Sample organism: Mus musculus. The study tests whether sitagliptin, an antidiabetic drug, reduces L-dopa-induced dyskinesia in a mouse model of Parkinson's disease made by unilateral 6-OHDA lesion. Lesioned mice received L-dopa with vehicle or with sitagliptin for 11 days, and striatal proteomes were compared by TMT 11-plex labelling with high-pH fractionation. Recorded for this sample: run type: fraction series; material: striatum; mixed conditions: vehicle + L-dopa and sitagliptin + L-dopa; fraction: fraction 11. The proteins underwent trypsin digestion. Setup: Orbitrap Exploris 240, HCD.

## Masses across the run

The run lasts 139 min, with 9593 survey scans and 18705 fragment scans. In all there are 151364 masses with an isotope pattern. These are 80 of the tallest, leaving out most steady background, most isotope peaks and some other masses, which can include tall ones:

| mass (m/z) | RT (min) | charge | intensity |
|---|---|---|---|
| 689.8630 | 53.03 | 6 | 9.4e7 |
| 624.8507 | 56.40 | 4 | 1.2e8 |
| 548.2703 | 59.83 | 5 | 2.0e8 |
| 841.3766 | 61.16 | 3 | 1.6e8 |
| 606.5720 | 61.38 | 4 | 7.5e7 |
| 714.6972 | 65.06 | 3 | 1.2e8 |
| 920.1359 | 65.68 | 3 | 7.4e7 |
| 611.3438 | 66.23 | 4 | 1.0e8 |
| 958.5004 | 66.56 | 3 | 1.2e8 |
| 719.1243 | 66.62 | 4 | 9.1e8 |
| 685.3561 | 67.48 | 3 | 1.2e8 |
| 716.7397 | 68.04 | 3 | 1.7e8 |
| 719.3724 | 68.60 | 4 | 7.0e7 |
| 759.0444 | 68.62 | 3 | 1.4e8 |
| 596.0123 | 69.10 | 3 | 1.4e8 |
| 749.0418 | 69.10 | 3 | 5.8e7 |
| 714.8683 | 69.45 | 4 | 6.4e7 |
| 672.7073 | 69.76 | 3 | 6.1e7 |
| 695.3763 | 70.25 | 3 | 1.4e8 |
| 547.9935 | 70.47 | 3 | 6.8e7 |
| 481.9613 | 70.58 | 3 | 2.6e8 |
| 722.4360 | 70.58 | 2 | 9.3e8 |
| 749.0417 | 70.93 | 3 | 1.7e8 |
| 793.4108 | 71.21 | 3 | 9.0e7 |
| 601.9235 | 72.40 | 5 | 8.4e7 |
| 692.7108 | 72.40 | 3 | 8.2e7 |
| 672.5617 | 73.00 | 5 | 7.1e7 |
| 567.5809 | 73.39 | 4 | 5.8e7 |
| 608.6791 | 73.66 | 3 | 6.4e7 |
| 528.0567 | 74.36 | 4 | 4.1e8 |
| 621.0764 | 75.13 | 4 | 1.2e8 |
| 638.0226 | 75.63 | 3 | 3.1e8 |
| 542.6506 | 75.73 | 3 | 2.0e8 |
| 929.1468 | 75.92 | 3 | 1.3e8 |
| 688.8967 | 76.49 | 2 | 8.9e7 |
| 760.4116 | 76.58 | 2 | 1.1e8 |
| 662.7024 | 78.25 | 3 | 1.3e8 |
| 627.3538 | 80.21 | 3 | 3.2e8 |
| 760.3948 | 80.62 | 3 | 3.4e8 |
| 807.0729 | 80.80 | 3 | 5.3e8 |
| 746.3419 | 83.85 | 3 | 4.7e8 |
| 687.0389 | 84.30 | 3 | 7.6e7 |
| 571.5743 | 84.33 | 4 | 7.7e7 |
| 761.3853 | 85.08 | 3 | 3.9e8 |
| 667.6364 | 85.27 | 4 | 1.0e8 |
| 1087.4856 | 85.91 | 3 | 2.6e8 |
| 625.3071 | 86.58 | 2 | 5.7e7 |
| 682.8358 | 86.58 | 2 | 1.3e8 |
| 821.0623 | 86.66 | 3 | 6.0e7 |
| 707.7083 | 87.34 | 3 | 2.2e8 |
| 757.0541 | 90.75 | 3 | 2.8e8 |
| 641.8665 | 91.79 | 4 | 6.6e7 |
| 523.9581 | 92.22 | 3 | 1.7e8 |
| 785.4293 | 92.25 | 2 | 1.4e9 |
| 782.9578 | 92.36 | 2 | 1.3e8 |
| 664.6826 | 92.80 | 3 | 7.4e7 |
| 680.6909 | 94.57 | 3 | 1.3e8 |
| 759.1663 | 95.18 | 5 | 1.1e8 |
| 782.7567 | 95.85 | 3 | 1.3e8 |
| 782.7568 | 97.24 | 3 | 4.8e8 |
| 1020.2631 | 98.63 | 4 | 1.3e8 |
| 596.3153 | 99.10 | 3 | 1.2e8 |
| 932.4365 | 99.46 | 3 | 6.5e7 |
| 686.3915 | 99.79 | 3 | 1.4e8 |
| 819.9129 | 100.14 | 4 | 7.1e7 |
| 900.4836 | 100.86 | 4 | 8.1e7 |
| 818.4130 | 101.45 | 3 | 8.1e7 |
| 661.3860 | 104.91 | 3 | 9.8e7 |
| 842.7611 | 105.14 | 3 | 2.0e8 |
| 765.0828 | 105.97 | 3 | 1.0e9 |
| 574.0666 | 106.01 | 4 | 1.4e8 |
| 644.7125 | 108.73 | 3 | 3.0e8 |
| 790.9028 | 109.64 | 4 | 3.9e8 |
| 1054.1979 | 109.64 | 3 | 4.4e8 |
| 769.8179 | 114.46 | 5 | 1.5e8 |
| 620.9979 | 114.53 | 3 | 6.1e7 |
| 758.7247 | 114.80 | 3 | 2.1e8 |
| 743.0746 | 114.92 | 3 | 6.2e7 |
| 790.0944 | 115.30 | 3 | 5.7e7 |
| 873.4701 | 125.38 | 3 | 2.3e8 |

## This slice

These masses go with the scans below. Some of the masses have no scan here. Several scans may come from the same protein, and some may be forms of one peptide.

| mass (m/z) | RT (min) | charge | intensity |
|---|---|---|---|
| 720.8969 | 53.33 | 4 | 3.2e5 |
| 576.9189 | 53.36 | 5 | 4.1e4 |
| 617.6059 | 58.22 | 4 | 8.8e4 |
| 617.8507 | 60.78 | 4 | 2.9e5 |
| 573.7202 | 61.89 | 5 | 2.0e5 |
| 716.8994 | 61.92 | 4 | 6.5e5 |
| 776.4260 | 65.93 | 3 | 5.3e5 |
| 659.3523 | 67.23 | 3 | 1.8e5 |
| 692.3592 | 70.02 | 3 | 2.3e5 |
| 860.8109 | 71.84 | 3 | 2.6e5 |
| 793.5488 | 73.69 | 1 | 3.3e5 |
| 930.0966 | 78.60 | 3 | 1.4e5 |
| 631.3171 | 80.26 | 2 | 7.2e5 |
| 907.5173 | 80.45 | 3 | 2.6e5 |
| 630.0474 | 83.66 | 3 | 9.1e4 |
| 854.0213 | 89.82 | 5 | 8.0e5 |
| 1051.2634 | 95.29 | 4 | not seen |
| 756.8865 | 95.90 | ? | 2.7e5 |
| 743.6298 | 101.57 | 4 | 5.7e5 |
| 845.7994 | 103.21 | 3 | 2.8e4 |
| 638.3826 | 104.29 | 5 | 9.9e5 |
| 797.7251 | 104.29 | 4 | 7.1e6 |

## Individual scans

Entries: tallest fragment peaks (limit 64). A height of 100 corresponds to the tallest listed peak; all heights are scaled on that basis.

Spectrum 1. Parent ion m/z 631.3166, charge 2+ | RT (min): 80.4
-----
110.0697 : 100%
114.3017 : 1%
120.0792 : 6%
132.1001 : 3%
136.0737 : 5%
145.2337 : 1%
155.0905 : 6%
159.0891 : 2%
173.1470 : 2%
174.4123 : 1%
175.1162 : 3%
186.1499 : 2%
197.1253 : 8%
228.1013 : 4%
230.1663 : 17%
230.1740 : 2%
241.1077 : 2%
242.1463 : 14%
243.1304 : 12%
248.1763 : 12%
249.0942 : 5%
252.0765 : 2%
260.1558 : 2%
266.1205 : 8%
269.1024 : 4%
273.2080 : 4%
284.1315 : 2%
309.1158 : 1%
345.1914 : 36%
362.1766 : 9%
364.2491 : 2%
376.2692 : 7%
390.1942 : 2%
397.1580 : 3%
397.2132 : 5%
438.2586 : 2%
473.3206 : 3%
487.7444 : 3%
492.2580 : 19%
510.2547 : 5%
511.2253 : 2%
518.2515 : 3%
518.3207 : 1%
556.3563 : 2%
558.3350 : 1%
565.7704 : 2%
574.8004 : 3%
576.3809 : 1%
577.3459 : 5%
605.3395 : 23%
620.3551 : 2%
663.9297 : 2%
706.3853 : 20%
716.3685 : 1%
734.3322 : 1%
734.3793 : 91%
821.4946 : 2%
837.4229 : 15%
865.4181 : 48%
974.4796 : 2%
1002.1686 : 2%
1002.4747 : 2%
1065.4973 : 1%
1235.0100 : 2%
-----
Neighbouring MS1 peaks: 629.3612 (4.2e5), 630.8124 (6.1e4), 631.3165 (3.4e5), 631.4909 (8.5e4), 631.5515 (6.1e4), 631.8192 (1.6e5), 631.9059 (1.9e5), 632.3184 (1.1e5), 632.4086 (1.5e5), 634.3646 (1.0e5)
Ranked matches:
1) (+229.16)-N(+0.98)FLEMHQL	high, 99%
Fragment ions: y(1) +L at 132.1001 | y(2) +Q at 260.1558 | y(3) +H at 397.2132 | b(1) +(+229.16)-N(+0.98) at 345.1914 | b(2) +F at 492.2580 | b(3) +L at 605.3395 | b(4) +E at 734.3793 | b(5) +M at 865.4181 | b(6) +H at 1002.4747 | b(7)(2+) +Q at 565.7704 | y(2)-H2O at 242.1463 | y(2)-NH3 at 243.1304 | y(4)-NH3 at 511.2253 | b(4)-H2O at 716.3685 | a(3) at 577.3459 | a(4) at 706.3853 | a(5) at 837.4229 | a(6) at 974.4796 | internal MH-CO at 241.1077 | internal HQ at 266.1205 | internal MH at 269.1024 | internal FLE at 390.1942 | internal MHQ at 397.1580 | Imm-H at 110.0697 | Imm-F at 120.0792 | intact tag at 230.1663

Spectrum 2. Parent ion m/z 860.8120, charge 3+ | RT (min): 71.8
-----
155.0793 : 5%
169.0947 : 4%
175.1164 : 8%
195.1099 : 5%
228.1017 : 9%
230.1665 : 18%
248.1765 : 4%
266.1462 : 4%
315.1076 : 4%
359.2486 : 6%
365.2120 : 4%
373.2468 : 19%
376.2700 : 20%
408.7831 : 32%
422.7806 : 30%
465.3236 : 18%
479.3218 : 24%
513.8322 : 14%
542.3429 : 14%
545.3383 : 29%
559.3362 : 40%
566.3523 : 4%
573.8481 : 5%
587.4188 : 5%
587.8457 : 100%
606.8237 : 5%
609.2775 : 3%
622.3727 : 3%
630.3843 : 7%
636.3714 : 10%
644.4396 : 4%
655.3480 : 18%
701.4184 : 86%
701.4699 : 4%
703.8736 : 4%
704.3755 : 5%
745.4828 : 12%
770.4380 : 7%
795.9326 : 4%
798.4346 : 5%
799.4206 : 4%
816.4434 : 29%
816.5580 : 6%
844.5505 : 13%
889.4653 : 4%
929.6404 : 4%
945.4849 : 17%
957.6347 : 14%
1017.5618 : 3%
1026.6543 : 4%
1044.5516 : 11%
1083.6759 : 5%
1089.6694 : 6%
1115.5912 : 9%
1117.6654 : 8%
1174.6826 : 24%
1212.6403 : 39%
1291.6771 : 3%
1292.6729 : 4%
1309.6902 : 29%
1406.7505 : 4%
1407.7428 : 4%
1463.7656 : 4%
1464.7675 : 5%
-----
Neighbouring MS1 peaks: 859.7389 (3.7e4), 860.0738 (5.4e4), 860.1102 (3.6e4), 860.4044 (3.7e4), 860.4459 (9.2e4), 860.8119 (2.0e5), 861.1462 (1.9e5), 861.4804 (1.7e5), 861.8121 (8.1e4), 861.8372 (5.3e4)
Ranked matches:
1) (+229.16)-K(+229.16)GTVLC(+57.02)GPPPAVEN(+0.98)ASLVGVR	high, 99%
Fragment ions: y(1) +R at 175.1164 | y(6) at 630.3843 | y(7) +A at 701.4184 | y(8) +N(+0.98) at 816.4434 | y(9) +E at 945.4849 | y(10) +V at 1044.5516 | y(11) +A at 1115.5912 | y(12) +P at 1212.6403 | y(12)(2+) at 606.8237 | y(13) +P at 1309.6902 | y(13)(2+) at 655.3480 | y(14) +P at 1406.7505 | y(14)(2+) at 703.8736 | y(15) +G at 1463.7656 | b(1) +(+229.16)-K(+229.16) at 587.4188 | b(2) +G at 644.4396 | b(3) +T at 745.4828 | b(3)(2+) at 373.2468 | b(4) +V at 844.5505 | b(4)(2+) at 422.7806 | b(5) +L at 957.6347 | b(5)(2+) at 479.3218 | b(6) +C(+57.02) at 1117.6654 | b(6)(2+) at 559.3362 | b(7) +G at 1174.6826 | b(7)(2+) at 587.8457 | b(8)(2+) +P at 636.3714 | y(8)-H2O at 798.4346 | y(8)-NH3 at 799.4206 | y(13)-H2O at 1291.6771 | y(13)-NH3 at 1292.6729 | a(4) at 816.5580 | a(5) at 929.6404 | a(6) at 1089.6694 | internal GP at 155.0793 | internal PA at 169.0947 | internal PP at 195.1099 | internal PPA at 266.1462 | internal C(+57.02)GP at 315.1076 | internal PPAV at 365.2120 | internal PPAVEN(+0.98) at 609.2775 | intact tag at 230.1665 | y(14)(2+) iso1 at 704.3755 | y(14) iso1 at 1407.7428 | y(15) iso1 at 1464.7675

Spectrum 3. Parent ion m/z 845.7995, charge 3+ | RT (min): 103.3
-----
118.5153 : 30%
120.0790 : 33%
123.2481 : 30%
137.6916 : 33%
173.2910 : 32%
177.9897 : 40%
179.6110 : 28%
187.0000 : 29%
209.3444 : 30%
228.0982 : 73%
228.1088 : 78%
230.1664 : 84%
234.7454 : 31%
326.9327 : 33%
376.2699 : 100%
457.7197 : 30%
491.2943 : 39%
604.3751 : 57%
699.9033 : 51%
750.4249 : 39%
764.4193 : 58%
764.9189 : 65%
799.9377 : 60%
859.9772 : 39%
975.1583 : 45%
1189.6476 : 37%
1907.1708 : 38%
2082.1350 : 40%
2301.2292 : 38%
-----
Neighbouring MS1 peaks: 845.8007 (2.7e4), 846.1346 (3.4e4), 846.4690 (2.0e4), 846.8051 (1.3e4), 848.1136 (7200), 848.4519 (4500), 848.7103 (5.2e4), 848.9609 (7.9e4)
Ranked matches:
1) (+229.16)-ELLGRTGTLVEEAFWIDK(+229.16)	fairly high, 90%
Fragment ions: y(1) +K(+229.16) at 376.2699 | y(2) +D at 491.2943 | y(3) +I at 604.3751 | b(11)(2+) at 699.9033 | b(12)(2+) +E at 764.4193 | b(13)(2+) +A at 799.9377 | Imm-F at 120.0790 | intact tag at 230.1664 | b(12)(2+) iso1 at 764.9189

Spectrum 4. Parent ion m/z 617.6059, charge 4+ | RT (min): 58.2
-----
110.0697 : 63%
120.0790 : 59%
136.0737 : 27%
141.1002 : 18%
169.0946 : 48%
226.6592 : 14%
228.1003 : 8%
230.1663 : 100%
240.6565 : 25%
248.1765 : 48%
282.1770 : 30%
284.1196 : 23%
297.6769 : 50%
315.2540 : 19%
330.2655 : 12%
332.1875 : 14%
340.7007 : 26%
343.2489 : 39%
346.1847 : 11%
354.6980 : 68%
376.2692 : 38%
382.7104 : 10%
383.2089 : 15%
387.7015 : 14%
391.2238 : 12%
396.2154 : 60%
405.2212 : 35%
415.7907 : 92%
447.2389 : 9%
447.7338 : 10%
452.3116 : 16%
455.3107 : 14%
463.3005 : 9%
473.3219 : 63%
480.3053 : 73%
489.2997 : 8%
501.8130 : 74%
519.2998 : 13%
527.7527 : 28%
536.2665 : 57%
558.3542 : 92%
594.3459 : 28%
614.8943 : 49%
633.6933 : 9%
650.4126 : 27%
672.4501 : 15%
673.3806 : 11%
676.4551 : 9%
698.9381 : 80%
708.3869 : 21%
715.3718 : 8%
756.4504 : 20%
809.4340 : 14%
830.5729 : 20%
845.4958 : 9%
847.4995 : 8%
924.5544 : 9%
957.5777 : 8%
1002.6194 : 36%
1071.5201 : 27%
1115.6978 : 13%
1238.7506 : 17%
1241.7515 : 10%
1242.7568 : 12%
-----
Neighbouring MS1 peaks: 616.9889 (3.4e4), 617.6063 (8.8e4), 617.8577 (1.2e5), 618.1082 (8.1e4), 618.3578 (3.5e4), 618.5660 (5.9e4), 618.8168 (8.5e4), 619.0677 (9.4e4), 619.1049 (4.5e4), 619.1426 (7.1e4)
Ranked matches:
1) (+229.16)-IHNNTFDPALIGDK(+229.16)PK(+229.16)	high, 99%
Fragment ions: y(1) +K(+229.16) at 376.2692 | y(2) +P at 473.3219 | y(3) +K(+229.16) at 830.5729 | y(3)(2+) at 415.7907 | y(5) +GD at 1002.6194 | y(5)(2+) at 501.8130 | y(6) +I at 1115.6978 | y(6)(2+) at 558.3542 | y(7)(2+) +L at 614.8943 | y(8)(2+) +A at 650.4126 | y(9)(2+) +P at 698.9381 | y(10)(2+) +D at 756.4504 | b(1) +(+229.16)-I at 343.2489 | b(2) +H at 480.3053 | b(2)(2+) at 240.6565 | b(3) +N at 594.3459 | b(3)(2+) at 297.6769 | b(4) +N at 708.3869 | b(4)(2+) at 354.6980 | b(5) +T at 809.4340 | b(5)(2+) at 405.2212 | b(7) +FD at 1071.5201 | b(7)(2+) at 536.2665 | y(2)-H2O at 455.3107 | b(4)-NH3(2+) at 346.1847 | b(5)-H2O(2+) at 396.2154 | b(7)-NH3(2+) at 527.7527 | a(1) at 315.2540 | a(2) at 452.3116 | internal PA-CO at 141.1002 | internal PA at 169.0946 | internal PAL at 282.1770 | internal DPA at 284.1196 | Imm-H at 110.0697 | Imm-F at 120.0790 | intact tag at 230.1663

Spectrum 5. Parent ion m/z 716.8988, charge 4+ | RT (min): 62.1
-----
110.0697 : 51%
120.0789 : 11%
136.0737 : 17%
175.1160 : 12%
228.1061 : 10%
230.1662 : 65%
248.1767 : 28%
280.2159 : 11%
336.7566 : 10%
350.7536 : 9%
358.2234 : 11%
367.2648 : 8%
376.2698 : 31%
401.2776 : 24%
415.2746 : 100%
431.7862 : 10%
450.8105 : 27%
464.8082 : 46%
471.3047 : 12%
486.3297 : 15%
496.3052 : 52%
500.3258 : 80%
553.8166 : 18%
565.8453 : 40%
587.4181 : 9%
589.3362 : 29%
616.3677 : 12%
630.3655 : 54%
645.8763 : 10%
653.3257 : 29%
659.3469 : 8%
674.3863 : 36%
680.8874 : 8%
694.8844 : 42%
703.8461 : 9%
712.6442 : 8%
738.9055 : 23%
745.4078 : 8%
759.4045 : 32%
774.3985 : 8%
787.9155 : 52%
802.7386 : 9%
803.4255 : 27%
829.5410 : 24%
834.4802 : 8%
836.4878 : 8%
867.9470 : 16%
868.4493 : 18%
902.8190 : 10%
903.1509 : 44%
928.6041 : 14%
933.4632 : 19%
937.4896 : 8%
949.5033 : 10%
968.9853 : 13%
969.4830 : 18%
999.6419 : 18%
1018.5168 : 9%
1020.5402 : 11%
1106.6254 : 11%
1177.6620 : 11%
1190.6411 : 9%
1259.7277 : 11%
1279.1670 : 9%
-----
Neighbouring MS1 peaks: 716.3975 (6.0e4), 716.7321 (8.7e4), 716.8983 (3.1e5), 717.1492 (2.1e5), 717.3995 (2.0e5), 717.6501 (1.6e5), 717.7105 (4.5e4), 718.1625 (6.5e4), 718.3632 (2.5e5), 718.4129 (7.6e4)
Ranked matches:
1) (+229.16)-K(+229.16)LEVAMEEEGLADEEK(+229.16)K(+229.16)	high, 99%
Fragment ions: y(1) +K(+229.16) at 376.2698 | y(2)(2+) +K(+229.16) at 367.2648 | y(3)(2+) +E at 431.7862 | y(4)(2+) +E at 496.3052 | y(5) +D at 1106.6254 | y(5)(2+) at 553.8166 | y(6) +A at 1177.6620 | y(6)(2+) at 589.3362 | y(7)(2+) +L at 645.8763 | y(8)(2+) +G at 674.3863 | y(9)(2+) +E at 738.9055 | y(10)(2+) +E at 803.4255 | y(11)(2+) +E at 867.9470 | y(12)(2+) +M at 933.4632 | y(13)(2+) +A at 968.9853 | y(14)(2+) +V at 1018.5168 | b(1) +(+229.16)-K(+229.16) at 587.4181 | b(2)(2+) +L at 350.7536 | b(3) +E at 829.5410 | b(3)(2+) at 415.2746 | b(4) +V at 928.6041 | b(4)(2+) at 464.8082 | b(5) +A at 999.6419 | b(5)(2+) at 500.3258 | b(6)(2+) +M at 565.8453 | b(7) +E at 1259.7277 | b(7)(2+) at 630.3655 | b(8)(2+) +E at 694.8844 | b(9)(2+) +E at 759.4045 | b(10)(2+) +G at 787.9155 | b(13)(2+) +LAD at 937.4896 | precursor-NH3(4+) at 712.6442 | intact tag at 230.1662 | y(11)(2+) iso1 at 868.4493 | y(13)(2+) iso1 at 969.4830

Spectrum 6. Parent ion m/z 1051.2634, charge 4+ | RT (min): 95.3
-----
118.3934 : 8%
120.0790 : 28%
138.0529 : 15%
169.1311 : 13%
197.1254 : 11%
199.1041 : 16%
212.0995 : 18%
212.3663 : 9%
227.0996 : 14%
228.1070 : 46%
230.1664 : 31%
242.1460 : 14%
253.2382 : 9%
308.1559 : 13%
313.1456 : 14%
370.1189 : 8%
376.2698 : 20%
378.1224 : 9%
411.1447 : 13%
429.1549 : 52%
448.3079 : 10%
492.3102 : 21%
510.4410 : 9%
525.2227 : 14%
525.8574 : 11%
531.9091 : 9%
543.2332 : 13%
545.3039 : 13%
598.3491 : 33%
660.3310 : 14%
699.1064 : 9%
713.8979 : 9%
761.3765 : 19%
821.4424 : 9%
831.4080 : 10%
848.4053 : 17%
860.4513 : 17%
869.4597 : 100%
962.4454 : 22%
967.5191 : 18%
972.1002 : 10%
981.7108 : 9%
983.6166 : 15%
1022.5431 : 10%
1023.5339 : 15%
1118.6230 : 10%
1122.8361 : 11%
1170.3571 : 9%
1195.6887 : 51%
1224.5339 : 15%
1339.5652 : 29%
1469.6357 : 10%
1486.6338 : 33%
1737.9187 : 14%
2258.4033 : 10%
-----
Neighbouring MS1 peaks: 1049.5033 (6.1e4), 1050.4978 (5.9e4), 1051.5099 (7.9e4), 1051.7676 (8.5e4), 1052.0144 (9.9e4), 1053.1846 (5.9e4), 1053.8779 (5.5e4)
Ranked matches:
1) (+229.16)-SIDDTSNFDDFPESDILQPVPNTTEPDYK(+229.16)SK(+229.16)	fairly high, 90%
Fragment ions: y(1) +K(+229.16) at 376.2698 | y(4) +YK(+229.16)S at 983.6166 | y(4)(2+) at 492.3102 | y(6) +PD at 1195.6887 | y(6)(2+) at 598.3491 | y(11) at 1737.9187 | y(11)(2+) at 869.4597 | y(13)(2+) +PV at 967.5191 | b(3) +(+229.16)-SID at 545.3039 | b(4) +D at 660.3310 | b(5) +T at 761.3765 | b(6) +S at 848.4053 | b(7) +N at 962.4454 | b(9) +FD at 1224.5339 | b(10) +D at 1339.5652 | b(11) +F at 1486.6338 | y(11)-H2O(2+) at 860.4513 | y(14)-H2O(2+) at 1022.5431 | internal PV-CO at 169.1311 | internal PV at 197.1254 | internal PE-CO at 199.1041 | internal PN at 212.0995 | internal PE at 227.0996 | internal LQ at 242.1460 | internal PNT at 313.1456 | internal FDD at 378.1224 | internal PESD at 429.1549 | internal PNTTE at 543.2332 | Imm-F at 120.0790 | intact tag at 230.1664

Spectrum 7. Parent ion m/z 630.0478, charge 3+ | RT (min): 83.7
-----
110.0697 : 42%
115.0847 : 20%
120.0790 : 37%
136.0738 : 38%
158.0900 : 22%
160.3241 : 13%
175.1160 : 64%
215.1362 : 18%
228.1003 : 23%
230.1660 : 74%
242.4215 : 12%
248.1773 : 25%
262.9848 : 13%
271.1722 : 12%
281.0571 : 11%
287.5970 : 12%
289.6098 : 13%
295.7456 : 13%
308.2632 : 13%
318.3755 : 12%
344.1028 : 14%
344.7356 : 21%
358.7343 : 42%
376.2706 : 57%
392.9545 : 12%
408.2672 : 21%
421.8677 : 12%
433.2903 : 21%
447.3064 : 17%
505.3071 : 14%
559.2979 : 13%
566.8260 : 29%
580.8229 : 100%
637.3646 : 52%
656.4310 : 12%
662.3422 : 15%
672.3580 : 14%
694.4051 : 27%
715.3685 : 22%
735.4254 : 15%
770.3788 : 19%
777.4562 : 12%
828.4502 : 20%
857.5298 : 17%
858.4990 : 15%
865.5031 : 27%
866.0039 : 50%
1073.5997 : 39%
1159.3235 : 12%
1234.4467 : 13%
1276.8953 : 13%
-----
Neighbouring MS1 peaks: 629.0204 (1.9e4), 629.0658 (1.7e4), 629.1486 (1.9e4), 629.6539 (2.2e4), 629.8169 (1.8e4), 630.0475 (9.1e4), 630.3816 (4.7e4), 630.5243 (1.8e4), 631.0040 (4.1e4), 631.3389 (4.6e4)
Ranked matches:
1) (+229.16)-K(+229.16)EVSEEILTILR	high, 99%
Fragment ions: y(1) +R at 175.1160 | y(7) at 857.5298 | y(9) +SE at 1073.5997 | b(2)(2+) +(+229.16)-K(+229.16)E at 358.7343 | b(3)(2+) +V at 408.2672 | b(6)(2+) +SEE at 580.8229 | b(7)(2+) +I at 637.3646 | y(1)-NH3 at 158.0900 | y(2)-NH3 at 271.1722 | b(9)-H2O(2+) at 735.4254 | intact tag at 230.1660

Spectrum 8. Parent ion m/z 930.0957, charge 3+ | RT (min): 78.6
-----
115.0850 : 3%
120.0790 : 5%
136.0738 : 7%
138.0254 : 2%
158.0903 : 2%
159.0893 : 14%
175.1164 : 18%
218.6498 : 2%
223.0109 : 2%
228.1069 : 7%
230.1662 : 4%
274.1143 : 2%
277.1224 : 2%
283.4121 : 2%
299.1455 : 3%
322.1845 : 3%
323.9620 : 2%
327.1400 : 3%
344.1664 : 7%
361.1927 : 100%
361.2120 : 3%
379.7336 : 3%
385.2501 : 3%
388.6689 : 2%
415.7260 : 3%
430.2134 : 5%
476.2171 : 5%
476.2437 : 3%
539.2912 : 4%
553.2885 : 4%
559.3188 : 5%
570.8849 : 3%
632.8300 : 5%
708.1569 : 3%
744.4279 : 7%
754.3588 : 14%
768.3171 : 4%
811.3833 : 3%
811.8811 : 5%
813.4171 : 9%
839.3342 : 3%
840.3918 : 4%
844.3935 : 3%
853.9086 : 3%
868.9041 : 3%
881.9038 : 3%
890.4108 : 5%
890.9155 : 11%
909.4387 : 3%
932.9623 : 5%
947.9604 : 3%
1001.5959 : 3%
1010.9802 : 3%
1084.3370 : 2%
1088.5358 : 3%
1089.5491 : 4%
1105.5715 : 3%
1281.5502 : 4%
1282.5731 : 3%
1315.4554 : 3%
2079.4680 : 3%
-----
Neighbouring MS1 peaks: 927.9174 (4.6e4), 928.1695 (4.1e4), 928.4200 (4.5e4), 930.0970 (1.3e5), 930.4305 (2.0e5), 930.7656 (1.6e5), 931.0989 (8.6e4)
Ranked matches:
1) (+229.16)-TVERDFQWTDNTGLQYEN(+0.98)WR	medium, 80%
Fragment ions: y(1) +R at 175.1164 | y(2) +W at 361.1927 | y(3) +N(+0.98) at 476.2171 | y(5) +YE at 768.3171 | y(10) at 1281.5502 | b(3) +(+229.16)-TVE at 559.3188 | b(5)(2+) +RD at 415.7260 | b(7) +FQ at 1105.5715 | b(7)(2+) at 553.2885 | b(10)(2+) +WTD at 754.3588 | b(11)(2+) +N at 811.3833 | b(13)(2+) +TG at 890.4108 | b(15)(2+) +LQ at 1010.9802 | y(1)-NH3 at 158.0903 | y(2)-NH3 at 344.1664 | b(5)-NH3 at 813.4171 | b(7)-NH3 at 1088.5358 | b(13)-NH3(2+) at 881.9038 | Imm-F at 120.0790 | Imm-Y at 136.0738 | Imm-W at 159.0893 | intact tag at 230.1662 | b(11)(2+) iso1 at 811.8811

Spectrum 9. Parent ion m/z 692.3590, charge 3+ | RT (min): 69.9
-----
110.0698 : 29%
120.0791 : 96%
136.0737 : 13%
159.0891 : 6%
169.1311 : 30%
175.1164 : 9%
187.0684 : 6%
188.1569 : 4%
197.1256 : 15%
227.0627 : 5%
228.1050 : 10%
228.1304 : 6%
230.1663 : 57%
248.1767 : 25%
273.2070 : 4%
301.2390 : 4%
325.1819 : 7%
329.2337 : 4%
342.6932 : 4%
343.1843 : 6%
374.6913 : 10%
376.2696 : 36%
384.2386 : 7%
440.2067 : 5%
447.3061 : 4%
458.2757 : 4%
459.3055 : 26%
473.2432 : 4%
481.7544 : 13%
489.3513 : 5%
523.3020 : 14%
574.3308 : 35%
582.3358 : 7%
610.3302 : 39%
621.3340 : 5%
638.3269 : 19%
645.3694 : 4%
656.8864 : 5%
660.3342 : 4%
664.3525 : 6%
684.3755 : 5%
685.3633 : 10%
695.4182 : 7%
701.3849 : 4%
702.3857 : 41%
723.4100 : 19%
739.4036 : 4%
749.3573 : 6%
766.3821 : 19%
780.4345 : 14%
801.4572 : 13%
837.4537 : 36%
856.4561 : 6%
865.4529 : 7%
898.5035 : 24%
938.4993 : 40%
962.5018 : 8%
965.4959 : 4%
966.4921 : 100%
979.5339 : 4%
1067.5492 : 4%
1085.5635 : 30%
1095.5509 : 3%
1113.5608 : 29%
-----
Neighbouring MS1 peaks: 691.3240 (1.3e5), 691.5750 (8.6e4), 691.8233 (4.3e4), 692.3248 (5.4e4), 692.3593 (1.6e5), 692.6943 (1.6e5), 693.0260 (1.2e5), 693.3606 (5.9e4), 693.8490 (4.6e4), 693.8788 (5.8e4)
Ranked matches:
1) (+229.16)-PGPELGGEFPVQDM(+15.99)K(+229.16)	high, 99%
Fragment ions: y(1) +K(+229.16) at 376.2696 | y(2) +M(+15.99) at 523.3020 | y(3) +D at 638.3269 | y(4) +Q at 766.3821 | y(5) +V at 865.4529 | y(6) +P at 962.5018 | y(6)(2+) at 481.7544 | b(2) +(+229.16)-PG at 384.2386 | b(4) +PE at 610.3302 | b(5) +L at 723.4100 | b(6) +G at 780.4345 | b(7) +G at 837.4537 | b(8) +E at 966.4921 | b(9) +F at 1113.5608 | y(2)-CH4SO at 459.3055 | y(3)-CH4SO at 574.3308 | y(4)-CH4SO at 702.3857 | y(4)-NH3 at 749.3573 | y(4)-H2O(2+) at 374.6913 | y(5)-CH4SO at 801.4572 | y(6)-CH4SO at 898.5035 | y(6)-NH3(2+) at 473.2432 | b(9)-H2O at 1095.5509 | a(4) at 582.3358 | a(5) at 695.4182 | a(8) at 938.4993 | a(9) at 1085.5635 | internal PV-CO at 169.1311 | internal GE at 187.0684 | internal PV at 197.1256 | internal VQ at 228.1304 | internal PVQ at 325.1819 | internal PVQD at 440.2067 | Imm-F at 120.0791 | intact tag at 230.1663

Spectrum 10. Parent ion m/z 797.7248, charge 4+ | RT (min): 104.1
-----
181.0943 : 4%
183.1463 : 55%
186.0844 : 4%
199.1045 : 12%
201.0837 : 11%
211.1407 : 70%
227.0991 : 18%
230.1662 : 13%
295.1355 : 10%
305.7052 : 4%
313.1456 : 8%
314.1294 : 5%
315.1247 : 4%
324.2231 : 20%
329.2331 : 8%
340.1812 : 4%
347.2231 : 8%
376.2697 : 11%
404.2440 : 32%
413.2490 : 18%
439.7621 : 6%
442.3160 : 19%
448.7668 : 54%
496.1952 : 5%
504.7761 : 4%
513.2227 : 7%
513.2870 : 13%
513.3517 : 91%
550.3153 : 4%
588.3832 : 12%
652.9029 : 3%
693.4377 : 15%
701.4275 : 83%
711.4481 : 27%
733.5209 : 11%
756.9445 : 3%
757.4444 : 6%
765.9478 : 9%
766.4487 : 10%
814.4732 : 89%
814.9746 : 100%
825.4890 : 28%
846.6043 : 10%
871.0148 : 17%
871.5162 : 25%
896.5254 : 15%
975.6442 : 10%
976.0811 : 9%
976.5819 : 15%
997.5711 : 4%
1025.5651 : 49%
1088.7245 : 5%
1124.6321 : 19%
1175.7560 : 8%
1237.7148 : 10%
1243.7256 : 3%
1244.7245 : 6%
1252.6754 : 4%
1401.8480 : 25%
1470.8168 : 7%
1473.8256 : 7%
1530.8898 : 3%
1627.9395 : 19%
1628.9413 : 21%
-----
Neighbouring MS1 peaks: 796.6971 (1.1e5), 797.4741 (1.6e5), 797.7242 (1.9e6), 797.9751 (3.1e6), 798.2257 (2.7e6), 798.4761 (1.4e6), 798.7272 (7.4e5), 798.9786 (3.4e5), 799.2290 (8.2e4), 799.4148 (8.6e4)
Ranked matches:
1) (+229.16)-VIAPTNAEVLPILPEPESLELK(+229.16)K(+229.16)	high, 99%
Fragment ions: y(1) +K(+229.16) at 376.2697 | y(2) +K(+229.16) at 733.5209 | y(3) +L at 846.6043 | y(4) +E at 975.6442 | y(5) +L at 1088.7245 | y(6) +S at 1175.7560 | y(6)(2+) at 588.3832 | y(7)(2+) +E at 652.9029 | y(8) +P at 1401.8480 | y(8)(2+) at 701.4275 | y(9) +E at 1530.8898 | y(9)(2+) at 765.9478 | y(10) +P at 1627.9395 | y(10)(2+) at 814.4732 | y(11)(2+) +L at 871.0148 | y(13)(2+) +PI at 976.0811 | b(1) +(+229.16)-V at 329.2331 | b(2) +I at 442.3160 | b(3) +A at 513.3517 | b(5) +PT at 711.4481 | b(6) +N at 825.4890 | b(7) +A at 896.5254 | b(8) +E at 1025.5651 | b(9) +V at 1124.6321 | b(10) +L at 1237.7148 | y(9)-H2O(2+) at 756.9445 | b(5)-H2O at 693.4377 | a(8) at 997.5711 | internal PT-H2O at 181.0943 | internal LP-CO at 183.1463 | internal NA at 186.0844 | internal PT at 199.1045 | internal AE at 201.0837 | internal LP at 211.1407 | internal PE at 227.0991 | internal PTN-H2O at 295.1355 | internal PTN at 313.1456 | internal PES at 314.1294 | internal NAE at 315.1247 | internal LPI at 324.2231 | internal LPE at 340.1812 | internal PTNAE at 513.2227 | internal PILPE at 550.3153 | intact tag at 230.1662 | y(9)-H2O(2+) iso1 at 757.4444 | y(9)(2+) iso1 at 766.4487 | y(10)(2+) iso1 at 814.9746 | y(11)(2+) iso1 at 871.5162 | y(13)(2+) iso1 at 976.5819 | y(10) iso1 at 1628.9413

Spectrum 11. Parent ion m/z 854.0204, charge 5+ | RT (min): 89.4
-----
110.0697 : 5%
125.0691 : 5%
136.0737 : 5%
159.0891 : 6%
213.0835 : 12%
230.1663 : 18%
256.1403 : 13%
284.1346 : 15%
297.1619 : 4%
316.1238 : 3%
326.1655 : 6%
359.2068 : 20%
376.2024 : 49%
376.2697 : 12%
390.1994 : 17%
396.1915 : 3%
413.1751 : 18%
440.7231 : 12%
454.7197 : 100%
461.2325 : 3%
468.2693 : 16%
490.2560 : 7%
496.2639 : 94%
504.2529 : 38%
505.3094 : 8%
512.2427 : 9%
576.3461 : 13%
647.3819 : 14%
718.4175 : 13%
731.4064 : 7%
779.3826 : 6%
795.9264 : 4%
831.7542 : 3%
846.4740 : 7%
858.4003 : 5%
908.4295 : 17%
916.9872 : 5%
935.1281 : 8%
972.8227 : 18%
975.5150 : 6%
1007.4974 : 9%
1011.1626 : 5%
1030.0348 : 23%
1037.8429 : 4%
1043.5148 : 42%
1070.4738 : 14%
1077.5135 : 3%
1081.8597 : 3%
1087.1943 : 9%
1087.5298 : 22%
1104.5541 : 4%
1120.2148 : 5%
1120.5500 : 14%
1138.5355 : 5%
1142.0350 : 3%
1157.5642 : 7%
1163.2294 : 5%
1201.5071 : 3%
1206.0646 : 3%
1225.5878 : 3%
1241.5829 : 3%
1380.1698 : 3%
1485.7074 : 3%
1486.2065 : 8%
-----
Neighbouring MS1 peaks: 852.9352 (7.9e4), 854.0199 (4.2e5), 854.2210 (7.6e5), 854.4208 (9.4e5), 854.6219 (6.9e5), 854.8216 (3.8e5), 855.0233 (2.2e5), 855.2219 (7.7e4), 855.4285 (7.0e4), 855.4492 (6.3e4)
Ranked matches:
1) (+229.16)-EHPWEVMPDLYFYRDPEEIEK(+229.16)EEQAAAEK(+229.16)	high, 99%
Fragment ions: y(1) +K(+229.16) at 376.2697 | y(2) +E at 505.3094 | y(3) +A at 576.3461 | y(4) +A at 647.3819 | y(5) +A at 718.4175 | y(6) +Q at 846.4740 | y(7) +E at 975.5150 | y(8) +E at 1104.5541 | y(9)(2+) +K(+229.16) at 731.4064 | y(10)(2+) +E at 795.9264 | y(12)(2+) +EI at 916.9872 | y(14)(2+) +PE at 1030.0348 | y(17)(3+) +YRD at 831.7542 | y(19)(3+) +YF at 935.1281 | y(20)(3+) +L at 972.8227 | y(21)(3+) +D at 1011.1626 | y(22)(3+) +P at 1043.5148 | y(23)(3+) +M at 1087.1943 | y(24)(3+) +V at 1120.2148 | y(25)(3+) +E at 1163.2294 | b(1) +(+229.16)-E at 359.2068 | b(2) +H at 496.2639 | b(3)(2+) +P at 297.1619 | b(4)(2+) +W at 390.1994 | b(5) +E at 908.4295 | b(5)(2+) at 454.7197 | b(6) +V at 1007.4974 | b(6)(2+) at 504.2529 | b(7) +M at 1138.5355 | y(8)-NH3 at 1087.5298 | a(2) at 468.2693 | internal PD at 213.0835 | internal PW-CO at 256.1403 | internal PW at 284.1346 | internal WE at 316.1238 | internal PDL at 326.1655 | internal PWE at 413.1751 | internal PWEV at 512.2427 | Imm-H at 110.0697 | Imm-Y at 136.0737 | Imm-W at 159.0891 | intact tag at 230.1663 | y(24)(3+) iso1 at 1120.5500

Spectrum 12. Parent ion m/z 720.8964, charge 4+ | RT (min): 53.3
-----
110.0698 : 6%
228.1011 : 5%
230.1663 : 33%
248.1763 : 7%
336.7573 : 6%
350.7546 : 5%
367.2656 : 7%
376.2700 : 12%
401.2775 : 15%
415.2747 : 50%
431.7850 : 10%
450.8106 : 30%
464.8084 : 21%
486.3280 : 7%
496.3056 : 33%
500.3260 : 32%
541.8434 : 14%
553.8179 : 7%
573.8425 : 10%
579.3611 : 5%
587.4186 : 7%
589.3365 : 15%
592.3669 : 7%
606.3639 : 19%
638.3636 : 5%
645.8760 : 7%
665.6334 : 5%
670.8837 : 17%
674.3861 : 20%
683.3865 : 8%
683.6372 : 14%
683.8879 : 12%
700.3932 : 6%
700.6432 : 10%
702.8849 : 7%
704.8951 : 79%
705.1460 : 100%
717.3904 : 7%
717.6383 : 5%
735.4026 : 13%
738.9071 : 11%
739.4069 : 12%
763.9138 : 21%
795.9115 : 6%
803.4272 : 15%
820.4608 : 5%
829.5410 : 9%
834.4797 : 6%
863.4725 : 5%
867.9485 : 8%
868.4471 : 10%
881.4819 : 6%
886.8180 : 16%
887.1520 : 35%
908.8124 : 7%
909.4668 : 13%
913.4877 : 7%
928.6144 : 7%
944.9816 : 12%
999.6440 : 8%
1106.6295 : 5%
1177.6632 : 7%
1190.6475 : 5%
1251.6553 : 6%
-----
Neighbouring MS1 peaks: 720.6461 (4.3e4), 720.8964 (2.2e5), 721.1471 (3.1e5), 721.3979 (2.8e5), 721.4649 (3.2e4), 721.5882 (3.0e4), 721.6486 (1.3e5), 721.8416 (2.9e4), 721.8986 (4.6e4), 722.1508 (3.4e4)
Relative to scan 5, the neutral mass is about 15.99 Da heavier. Recurring here: that scan's y(5)(2+), y(6), y(6)(2+), y(7)(2+), y(8)(2+), y(9)(2+), y(10)(2+) and y(11)(2+). Shifted by that mass, divided by the ion's charge: scan 5's b(6)(2+) to 573.8425, b(7)(2+) to 638.3636, b(8)(2+) to 702.8849, b(10)(2+) to 795.9115.
Ranked matches:
1) (+229.16)-K(+229.16)LEVAM(+15.99)EEEGLADEEK(+229.16)K(+229.16)	high, 99%
Fragment ions: y(1) +K(+229.16) at 376.2700 | y(2)(2+) +K(+229.16) at 367.2656 | y(3)(2+) +E at 431.7850 | y(4)(2+) +E at 496.3056 | y(5) +D at 1106.6295 | y(5)(2+) at 553.8179 | y(6) +A at 1177.6632 | y(6)(2+) at 589.3365 | y(7)(2+) +L at 645.8760 | y(8)(2+) +G at 674.3861 | y(9)(2+) +E at 738.9071 | y(10)(2+) +E at 803.4272 | y(11)(2+) +E at 867.9485 | b(1) +(+229.16)-K(+229.16) at 587.4186 | b(2)(2+) +L at 350.7546 | b(3) +E at 829.5410 | b(3)(2+) at 415.2747 | b(4) +V at 928.6144 | b(4)(2+) at 464.8084 | b(5) +A at 999.6440 | b(5)(2+) at 500.3260 | b(6)(2+) +M(+15.99) at 573.8425 | b(7)(2+) +E at 638.3636 | b(8)(2+) +E at 702.8849 | b(10)(2+) +EG at 795.9115 | precursor-CH4SO(4+) at 704.8951 | intact tag at 230.1663 | precursor-CH4SO(4+) iso1 at 705.1460 | y(9)(2+) iso1 at 739.4069 | y(11)(2+) iso1 at 868.4471

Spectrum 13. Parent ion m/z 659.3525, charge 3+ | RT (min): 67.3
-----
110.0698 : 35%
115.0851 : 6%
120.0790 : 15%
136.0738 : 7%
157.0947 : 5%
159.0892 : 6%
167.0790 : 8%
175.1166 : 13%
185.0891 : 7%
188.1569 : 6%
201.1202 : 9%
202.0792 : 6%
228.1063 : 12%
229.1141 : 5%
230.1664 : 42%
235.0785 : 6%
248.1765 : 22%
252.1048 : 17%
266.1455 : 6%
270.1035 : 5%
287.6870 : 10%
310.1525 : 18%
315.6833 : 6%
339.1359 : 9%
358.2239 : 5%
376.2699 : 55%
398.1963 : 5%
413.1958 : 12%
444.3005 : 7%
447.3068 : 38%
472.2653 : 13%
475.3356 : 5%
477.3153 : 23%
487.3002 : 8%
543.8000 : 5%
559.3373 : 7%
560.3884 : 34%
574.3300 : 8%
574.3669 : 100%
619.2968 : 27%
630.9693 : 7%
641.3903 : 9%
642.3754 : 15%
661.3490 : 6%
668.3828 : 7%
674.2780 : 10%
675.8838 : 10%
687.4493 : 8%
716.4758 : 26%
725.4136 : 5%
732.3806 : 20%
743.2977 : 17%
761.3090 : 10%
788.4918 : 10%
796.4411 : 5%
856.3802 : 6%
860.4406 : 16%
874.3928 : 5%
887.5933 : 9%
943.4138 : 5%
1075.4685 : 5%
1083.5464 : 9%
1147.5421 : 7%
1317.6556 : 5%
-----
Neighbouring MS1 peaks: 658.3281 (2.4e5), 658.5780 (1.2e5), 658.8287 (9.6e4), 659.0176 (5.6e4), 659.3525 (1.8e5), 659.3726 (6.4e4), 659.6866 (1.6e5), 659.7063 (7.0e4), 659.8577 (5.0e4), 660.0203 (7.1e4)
Ranked matches:
1) NHSTSFSLSNLTLPTK(+229.16)	high, 99%
Fragment ions: y(1) +K(+229.16) at 376.2699 | y(2) +T at 477.3153 | y(3) +P at 574.3669 | y(3)(2+) at 287.6870 | y(4) +L at 687.4493 | y(5) +T at 788.4918 | y(11)(2+) at 725.4136 | b(2) +NH at 252.1048 | b(3) +S at 339.1359 | b(6) +TSF at 674.2780 | b(7) +S at 761.3090 | b(8) +L at 874.3928 | b(10) +SN at 1075.4685 | b(2)-NH3 at 235.0785 | b(7)-H2O at 743.2977 | b(8)-H2O at 856.3802 | b(9)-H2O at 943.4138 | Imm-H at 110.0698 | Imm-F at 120.0790 | intact tag at 230.1664

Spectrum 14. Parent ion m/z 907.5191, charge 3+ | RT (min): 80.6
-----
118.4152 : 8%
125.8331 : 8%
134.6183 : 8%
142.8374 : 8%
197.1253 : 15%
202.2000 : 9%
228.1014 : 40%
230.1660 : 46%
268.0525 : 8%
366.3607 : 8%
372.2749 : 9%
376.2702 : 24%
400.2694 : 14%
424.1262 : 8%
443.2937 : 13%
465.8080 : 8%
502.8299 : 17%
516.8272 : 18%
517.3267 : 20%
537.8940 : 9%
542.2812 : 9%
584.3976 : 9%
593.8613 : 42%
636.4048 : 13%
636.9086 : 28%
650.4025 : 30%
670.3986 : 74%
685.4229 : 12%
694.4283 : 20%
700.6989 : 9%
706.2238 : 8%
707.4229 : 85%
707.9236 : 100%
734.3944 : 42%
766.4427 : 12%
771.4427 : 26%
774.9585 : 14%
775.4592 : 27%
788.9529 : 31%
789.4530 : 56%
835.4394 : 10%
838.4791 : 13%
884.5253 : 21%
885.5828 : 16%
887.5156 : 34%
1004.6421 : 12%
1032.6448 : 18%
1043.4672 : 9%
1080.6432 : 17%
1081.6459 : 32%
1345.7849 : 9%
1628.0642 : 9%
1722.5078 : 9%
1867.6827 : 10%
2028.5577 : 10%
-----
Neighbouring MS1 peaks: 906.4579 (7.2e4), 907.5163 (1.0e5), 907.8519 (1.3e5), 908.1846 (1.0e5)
Ranked matches:
1) (+229.16)-GIQK(+229.16)FPGINYPVLTPNM(+15.99)K(+229.16)	high, 99%
Fragment ions: y(1) +K(+229.16) at 376.2702 | y(4) +PNM(+15.99) at 734.3944 | y(5) +T at 835.4394 | b(2) +(+229.16)-GI at 400.2694 | b(4) +QK(+229.16) at 885.5828 | b(4)(2+) at 443.2937 | b(5) +F at 1032.6448 | b(5)(2+) at 516.8272 | b(7)(2+) +PG at 593.8613 | b(8)(2+) +I at 650.4025 | b(9)(2+) +N at 707.4229 | b(10)(2+) +Y at 788.9529 | y(4)-CH4SO at 670.3986 | y(5)-CH4SO at 771.4427 | y(6)-CH4SO at 884.5253 | y(8)-CH4SO at 1080.6432 | a(2) at 372.2749 | intact tag at 230.1660 | b(5)(2+) iso1 at 517.3267 | b(9)(2+) iso1 at 707.9236 | b(10)(2+) iso1 at 789.4530

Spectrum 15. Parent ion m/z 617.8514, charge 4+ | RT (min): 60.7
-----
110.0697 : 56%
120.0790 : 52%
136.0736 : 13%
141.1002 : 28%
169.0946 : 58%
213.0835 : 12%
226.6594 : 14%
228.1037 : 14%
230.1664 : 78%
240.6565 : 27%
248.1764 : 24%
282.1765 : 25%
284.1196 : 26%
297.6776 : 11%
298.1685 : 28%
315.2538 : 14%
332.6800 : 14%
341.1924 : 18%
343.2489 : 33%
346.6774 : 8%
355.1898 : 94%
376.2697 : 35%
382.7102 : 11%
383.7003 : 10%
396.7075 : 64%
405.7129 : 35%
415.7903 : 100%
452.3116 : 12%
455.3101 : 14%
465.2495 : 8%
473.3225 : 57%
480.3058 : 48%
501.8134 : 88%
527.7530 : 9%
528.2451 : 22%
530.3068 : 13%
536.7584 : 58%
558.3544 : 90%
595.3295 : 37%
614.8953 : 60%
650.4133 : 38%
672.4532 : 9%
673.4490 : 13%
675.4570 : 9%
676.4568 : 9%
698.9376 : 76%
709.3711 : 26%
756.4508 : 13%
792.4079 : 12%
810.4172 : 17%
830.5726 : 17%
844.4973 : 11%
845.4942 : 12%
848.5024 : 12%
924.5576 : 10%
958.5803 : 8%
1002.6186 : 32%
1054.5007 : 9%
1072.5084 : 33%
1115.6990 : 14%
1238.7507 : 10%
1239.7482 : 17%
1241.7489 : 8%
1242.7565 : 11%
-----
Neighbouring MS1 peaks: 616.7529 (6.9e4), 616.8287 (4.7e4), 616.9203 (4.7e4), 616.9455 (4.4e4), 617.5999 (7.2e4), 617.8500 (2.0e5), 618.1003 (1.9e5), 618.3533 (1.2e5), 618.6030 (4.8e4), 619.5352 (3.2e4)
Relative to scan 4, the neutral mass is about 0.98 Da heavier. Recurring here: scan 4's y(5), y(5)(2+), y(6), y(6)(2+), y(7)(2+), y(8)(2+), y(9)(2+) and y(10)(2+). Shifted by that mass, divided by the ion's charge: scan 4's b(3) to 595.3295, b(3)(2+) to 298.1685, b(4) to 709.3711, b(4)(2+) to 355.1898, b(5) to 810.4172.
Ranked matches:
1) (+229.16)-IHN(+0.98)NTFDPALIGDK(+229.16)PK(+229.16)	fairly high, 95%
Fragment ions: y(1) +K(+229.16) at 376.2697 | y(2) +P at 473.3225 | y(3) +K(+229.16) at 830.5726 | y(3)(2+) at 415.7903 | y(5) +GD at 1002.6186 | y(5)(2+) at 501.8134 | y(6) +I at 1115.6990 | y(6)(2+) at 558.3544 | y(7)(2+) +L at 614.8953 | y(8)(2+) +A at 650.4133 | y(9)(2+) +P at 698.9376 | y(10)(2+) +D at 756.4508 | b(1) +(+229.16)-I at 343.2489 | b(2) +H at 480.3058 | b(2)(2+) at 240.6565 | b(3) +N(+0.98) at 595.3295 | b(3)(2+) at 298.1685 | b(4) +N at 709.3711 | b(4)(2+) at 355.1898 | b(5) +T at 810.4172 | b(5)(2+) at 405.7129 | b(7) +FD at 1072.5084 | b(7)(2+) at 536.7584 | y(2)-H2O at 455.3101 | b(4)-NH3(2+) at 346.6774 | b(5)-H2O at 792.4079 | b(5)-H2O(2+) at 396.7075 | b(7)-H2O at 1054.5007 | b(7)-H2O(2+) at 527.7530 | b(7)-NH3(2+) at 528.2451 | a(1) at 315.2538 | a(2) at 452.3116 | internal PA-CO at 141.1002 | internal PA at 169.0946 | internal DP at 213.0835 | internal PAL at 282.1765 | internal DPA at 284.1196 | internal GDK(+229.16) at 530.3068 | Imm-H at 110.0697 | Imm-F at 120.0790 | intact tag at 230.1664

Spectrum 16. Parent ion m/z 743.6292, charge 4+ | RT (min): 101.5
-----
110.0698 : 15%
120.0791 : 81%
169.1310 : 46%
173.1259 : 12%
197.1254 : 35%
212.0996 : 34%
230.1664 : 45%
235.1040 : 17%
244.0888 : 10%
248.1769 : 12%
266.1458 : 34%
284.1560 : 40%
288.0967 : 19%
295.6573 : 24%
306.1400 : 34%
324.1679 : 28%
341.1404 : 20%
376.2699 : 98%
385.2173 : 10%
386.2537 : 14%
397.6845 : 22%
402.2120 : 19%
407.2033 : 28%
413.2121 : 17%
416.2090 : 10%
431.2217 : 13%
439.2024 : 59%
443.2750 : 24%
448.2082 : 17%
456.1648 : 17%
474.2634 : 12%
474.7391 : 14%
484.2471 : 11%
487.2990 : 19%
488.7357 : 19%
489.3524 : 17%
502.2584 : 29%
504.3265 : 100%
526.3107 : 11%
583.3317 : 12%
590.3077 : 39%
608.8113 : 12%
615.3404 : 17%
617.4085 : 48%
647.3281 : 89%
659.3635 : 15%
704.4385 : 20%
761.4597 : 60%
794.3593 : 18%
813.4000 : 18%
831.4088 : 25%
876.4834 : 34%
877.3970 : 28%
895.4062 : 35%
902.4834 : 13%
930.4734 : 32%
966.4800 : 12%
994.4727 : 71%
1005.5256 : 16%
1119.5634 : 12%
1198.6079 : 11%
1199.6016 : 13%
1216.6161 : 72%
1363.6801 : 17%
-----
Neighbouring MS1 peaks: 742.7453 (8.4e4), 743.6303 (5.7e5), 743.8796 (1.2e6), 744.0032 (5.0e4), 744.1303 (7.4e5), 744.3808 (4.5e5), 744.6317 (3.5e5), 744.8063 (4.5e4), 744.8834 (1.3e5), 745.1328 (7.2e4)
Ranked matches:
1) (+229.16)-GVGM(+15.99)GM(+15.99)TVPVSFALFPNEDGSLQK(+229.16)	high, 99%
Fragment ions: y(1) +K(+229.16) at 376.2699 | y(2) +Q at 504.3265 | y(3) +L at 617.4085 | y(4) +S at 704.4385 | y(5) +G at 761.4597 | y(6) +D at 876.4834 | y(7) +E at 1005.5256 | y(8) +N at 1119.5634 | y(9) +P at 1216.6161 | y(9)(2+) at 608.8113 | y(10) +F at 1363.6801 | b(2) +(+229.16)-GV at 386.2537 | b(3) +G at 443.2750 | b(4) +M(+15.99) at 590.3077 | b(5) +G at 647.3281 | b(6) +M(+15.99) at 794.3593 | b(7) +T at 895.4062 | b(8) +V at 994.4727 | y(2)-NH3 at 487.2990 | y(9)-H2O at 1198.6079 | y(9)-NH3 at 1199.6016 | b(4)-CH4SO at 526.3107 | b(5)-CH4SO at 583.3317 | b(7)-CH4SO at 831.4088 | b(7)-H2O at 877.3970 | b(8)-CH4SO at 930.4734 | a(8) at 966.4800 | internal VP-CO at 169.1310 | internal VP at 197.1254 | internal PN at 212.0996 | internal SF at 235.1040 | internal NE at 244.0888 | internal PVS-H2O at 266.1458 | internal PVS at 284.1560 | internal SFA at 306.1400 | internal PNE at 341.1404 | internal PVSF at 431.2217 | internal PNED at 456.1648 | internal PVSFA at 502.2584 | internal PVSFAL at 615.3404 | Imm-F at 120.0791 | intact tag at 230.1664

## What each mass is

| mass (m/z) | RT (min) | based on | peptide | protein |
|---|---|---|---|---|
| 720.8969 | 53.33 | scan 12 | (+229.16)-K(+229.16)LEVAM(+15.99)EEEGLADEEK(+229.16)K(+229.16) | Stk38l |
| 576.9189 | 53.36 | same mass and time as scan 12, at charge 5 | (+229.16)-K(+229.16)LEVAM(+15.99)EEEGLADEEK(+229.16)K(+229.16) | Stk38l |
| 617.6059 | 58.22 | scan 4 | (+229.16)-IHNNTFDPALIGDK(+229.16)PK(+229.16) | Madd |
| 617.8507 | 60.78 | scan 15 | (+229.16)-IHN(+0.98)NTFDPALIGDK(+229.16)PK(+229.16) | Madd |
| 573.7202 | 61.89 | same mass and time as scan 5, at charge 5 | (+229.16)-K(+229.16)LEVAMEEEGLADEEK(+229.16)K(+229.16) | Stk38l |
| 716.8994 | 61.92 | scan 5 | (+229.16)-K(+229.16)LEVAMEEEGLADEEK(+229.16)K(+229.16) | Stk38l |
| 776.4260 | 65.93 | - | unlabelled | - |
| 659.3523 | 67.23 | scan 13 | NHSTSFSLSNLTLPTK(+229.16) | Madd |
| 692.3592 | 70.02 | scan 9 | (+229.16)-PGPELGGEFPVQDM(+15.99)K(+229.16) | Madd |
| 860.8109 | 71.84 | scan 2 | (+229.16)-K(+229.16)GTVLC(+57.02)GPPPAVEN(+0.98)ASLVGVR | Ncan |
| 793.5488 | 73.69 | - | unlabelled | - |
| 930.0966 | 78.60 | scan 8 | (+229.16)-TVERDFQWTDNTGLQYEN(+0.98)WR (uncertain) | Ncan, if the peptide is right |
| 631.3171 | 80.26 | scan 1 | (+229.16)-N(+0.98)FLEMHQL | Psat1 |
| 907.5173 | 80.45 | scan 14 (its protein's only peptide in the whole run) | (+229.16)-GIQK(+229.16)FPGINYPVLTPNM(+15.99)K(+229.16) | Hmgcl (rests on one peptide) |
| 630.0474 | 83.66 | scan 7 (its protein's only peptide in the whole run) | (+229.16)-K(+229.16)EVSEEILTILR | Lipo3 (rests on one peptide) |
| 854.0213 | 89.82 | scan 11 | (+229.16)-EHPWEVMPDLYFYRDPEEIEK(+229.16)EEQAAAEK(+229.16) | Rpsa |
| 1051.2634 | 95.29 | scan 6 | (+229.16)-SIDDTSNFDDFPESDILQPVPNTTEPDYK(+229.16)SK(+229.16) | Stk38l |
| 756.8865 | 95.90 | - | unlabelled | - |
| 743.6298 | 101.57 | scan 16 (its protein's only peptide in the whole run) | (+229.16)-GVGM(+15.99)GM(+15.99)TVPVSFALFPNEDGSLQK(+229.16) | Hebp1 (rests on one peptide) |
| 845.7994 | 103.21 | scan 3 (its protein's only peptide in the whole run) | (+229.16)-ELLGRTGTLVEEAFWIDK(+229.16) | Acin1 (rests on one peptide) |
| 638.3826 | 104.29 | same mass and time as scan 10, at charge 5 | (+229.16)-VIAPTNAEVLPILPEPESLELK(+229.16)K(+229.16) | Madd |
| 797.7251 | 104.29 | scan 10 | (+229.16)-VIAPTNAEVLPILPEPESLELK(+229.16)K(+229.16) | Madd |

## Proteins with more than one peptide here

- Scans 4, 9, 10, 13 and 15: 4 peptides of MAP kinase-activating death domain protein (Madd, Q80U28). These scans cover residues 403-425, 565-580, 855-870 and 1534-1548 of its 1577 residues.
- Scans 5, 6 and 12: 2 peptides of Serine/threonine-protein kinase 38-like (Stk38l, Q7TSE6). These scans cover residues 48-64 and 404-434 of its 464 residues.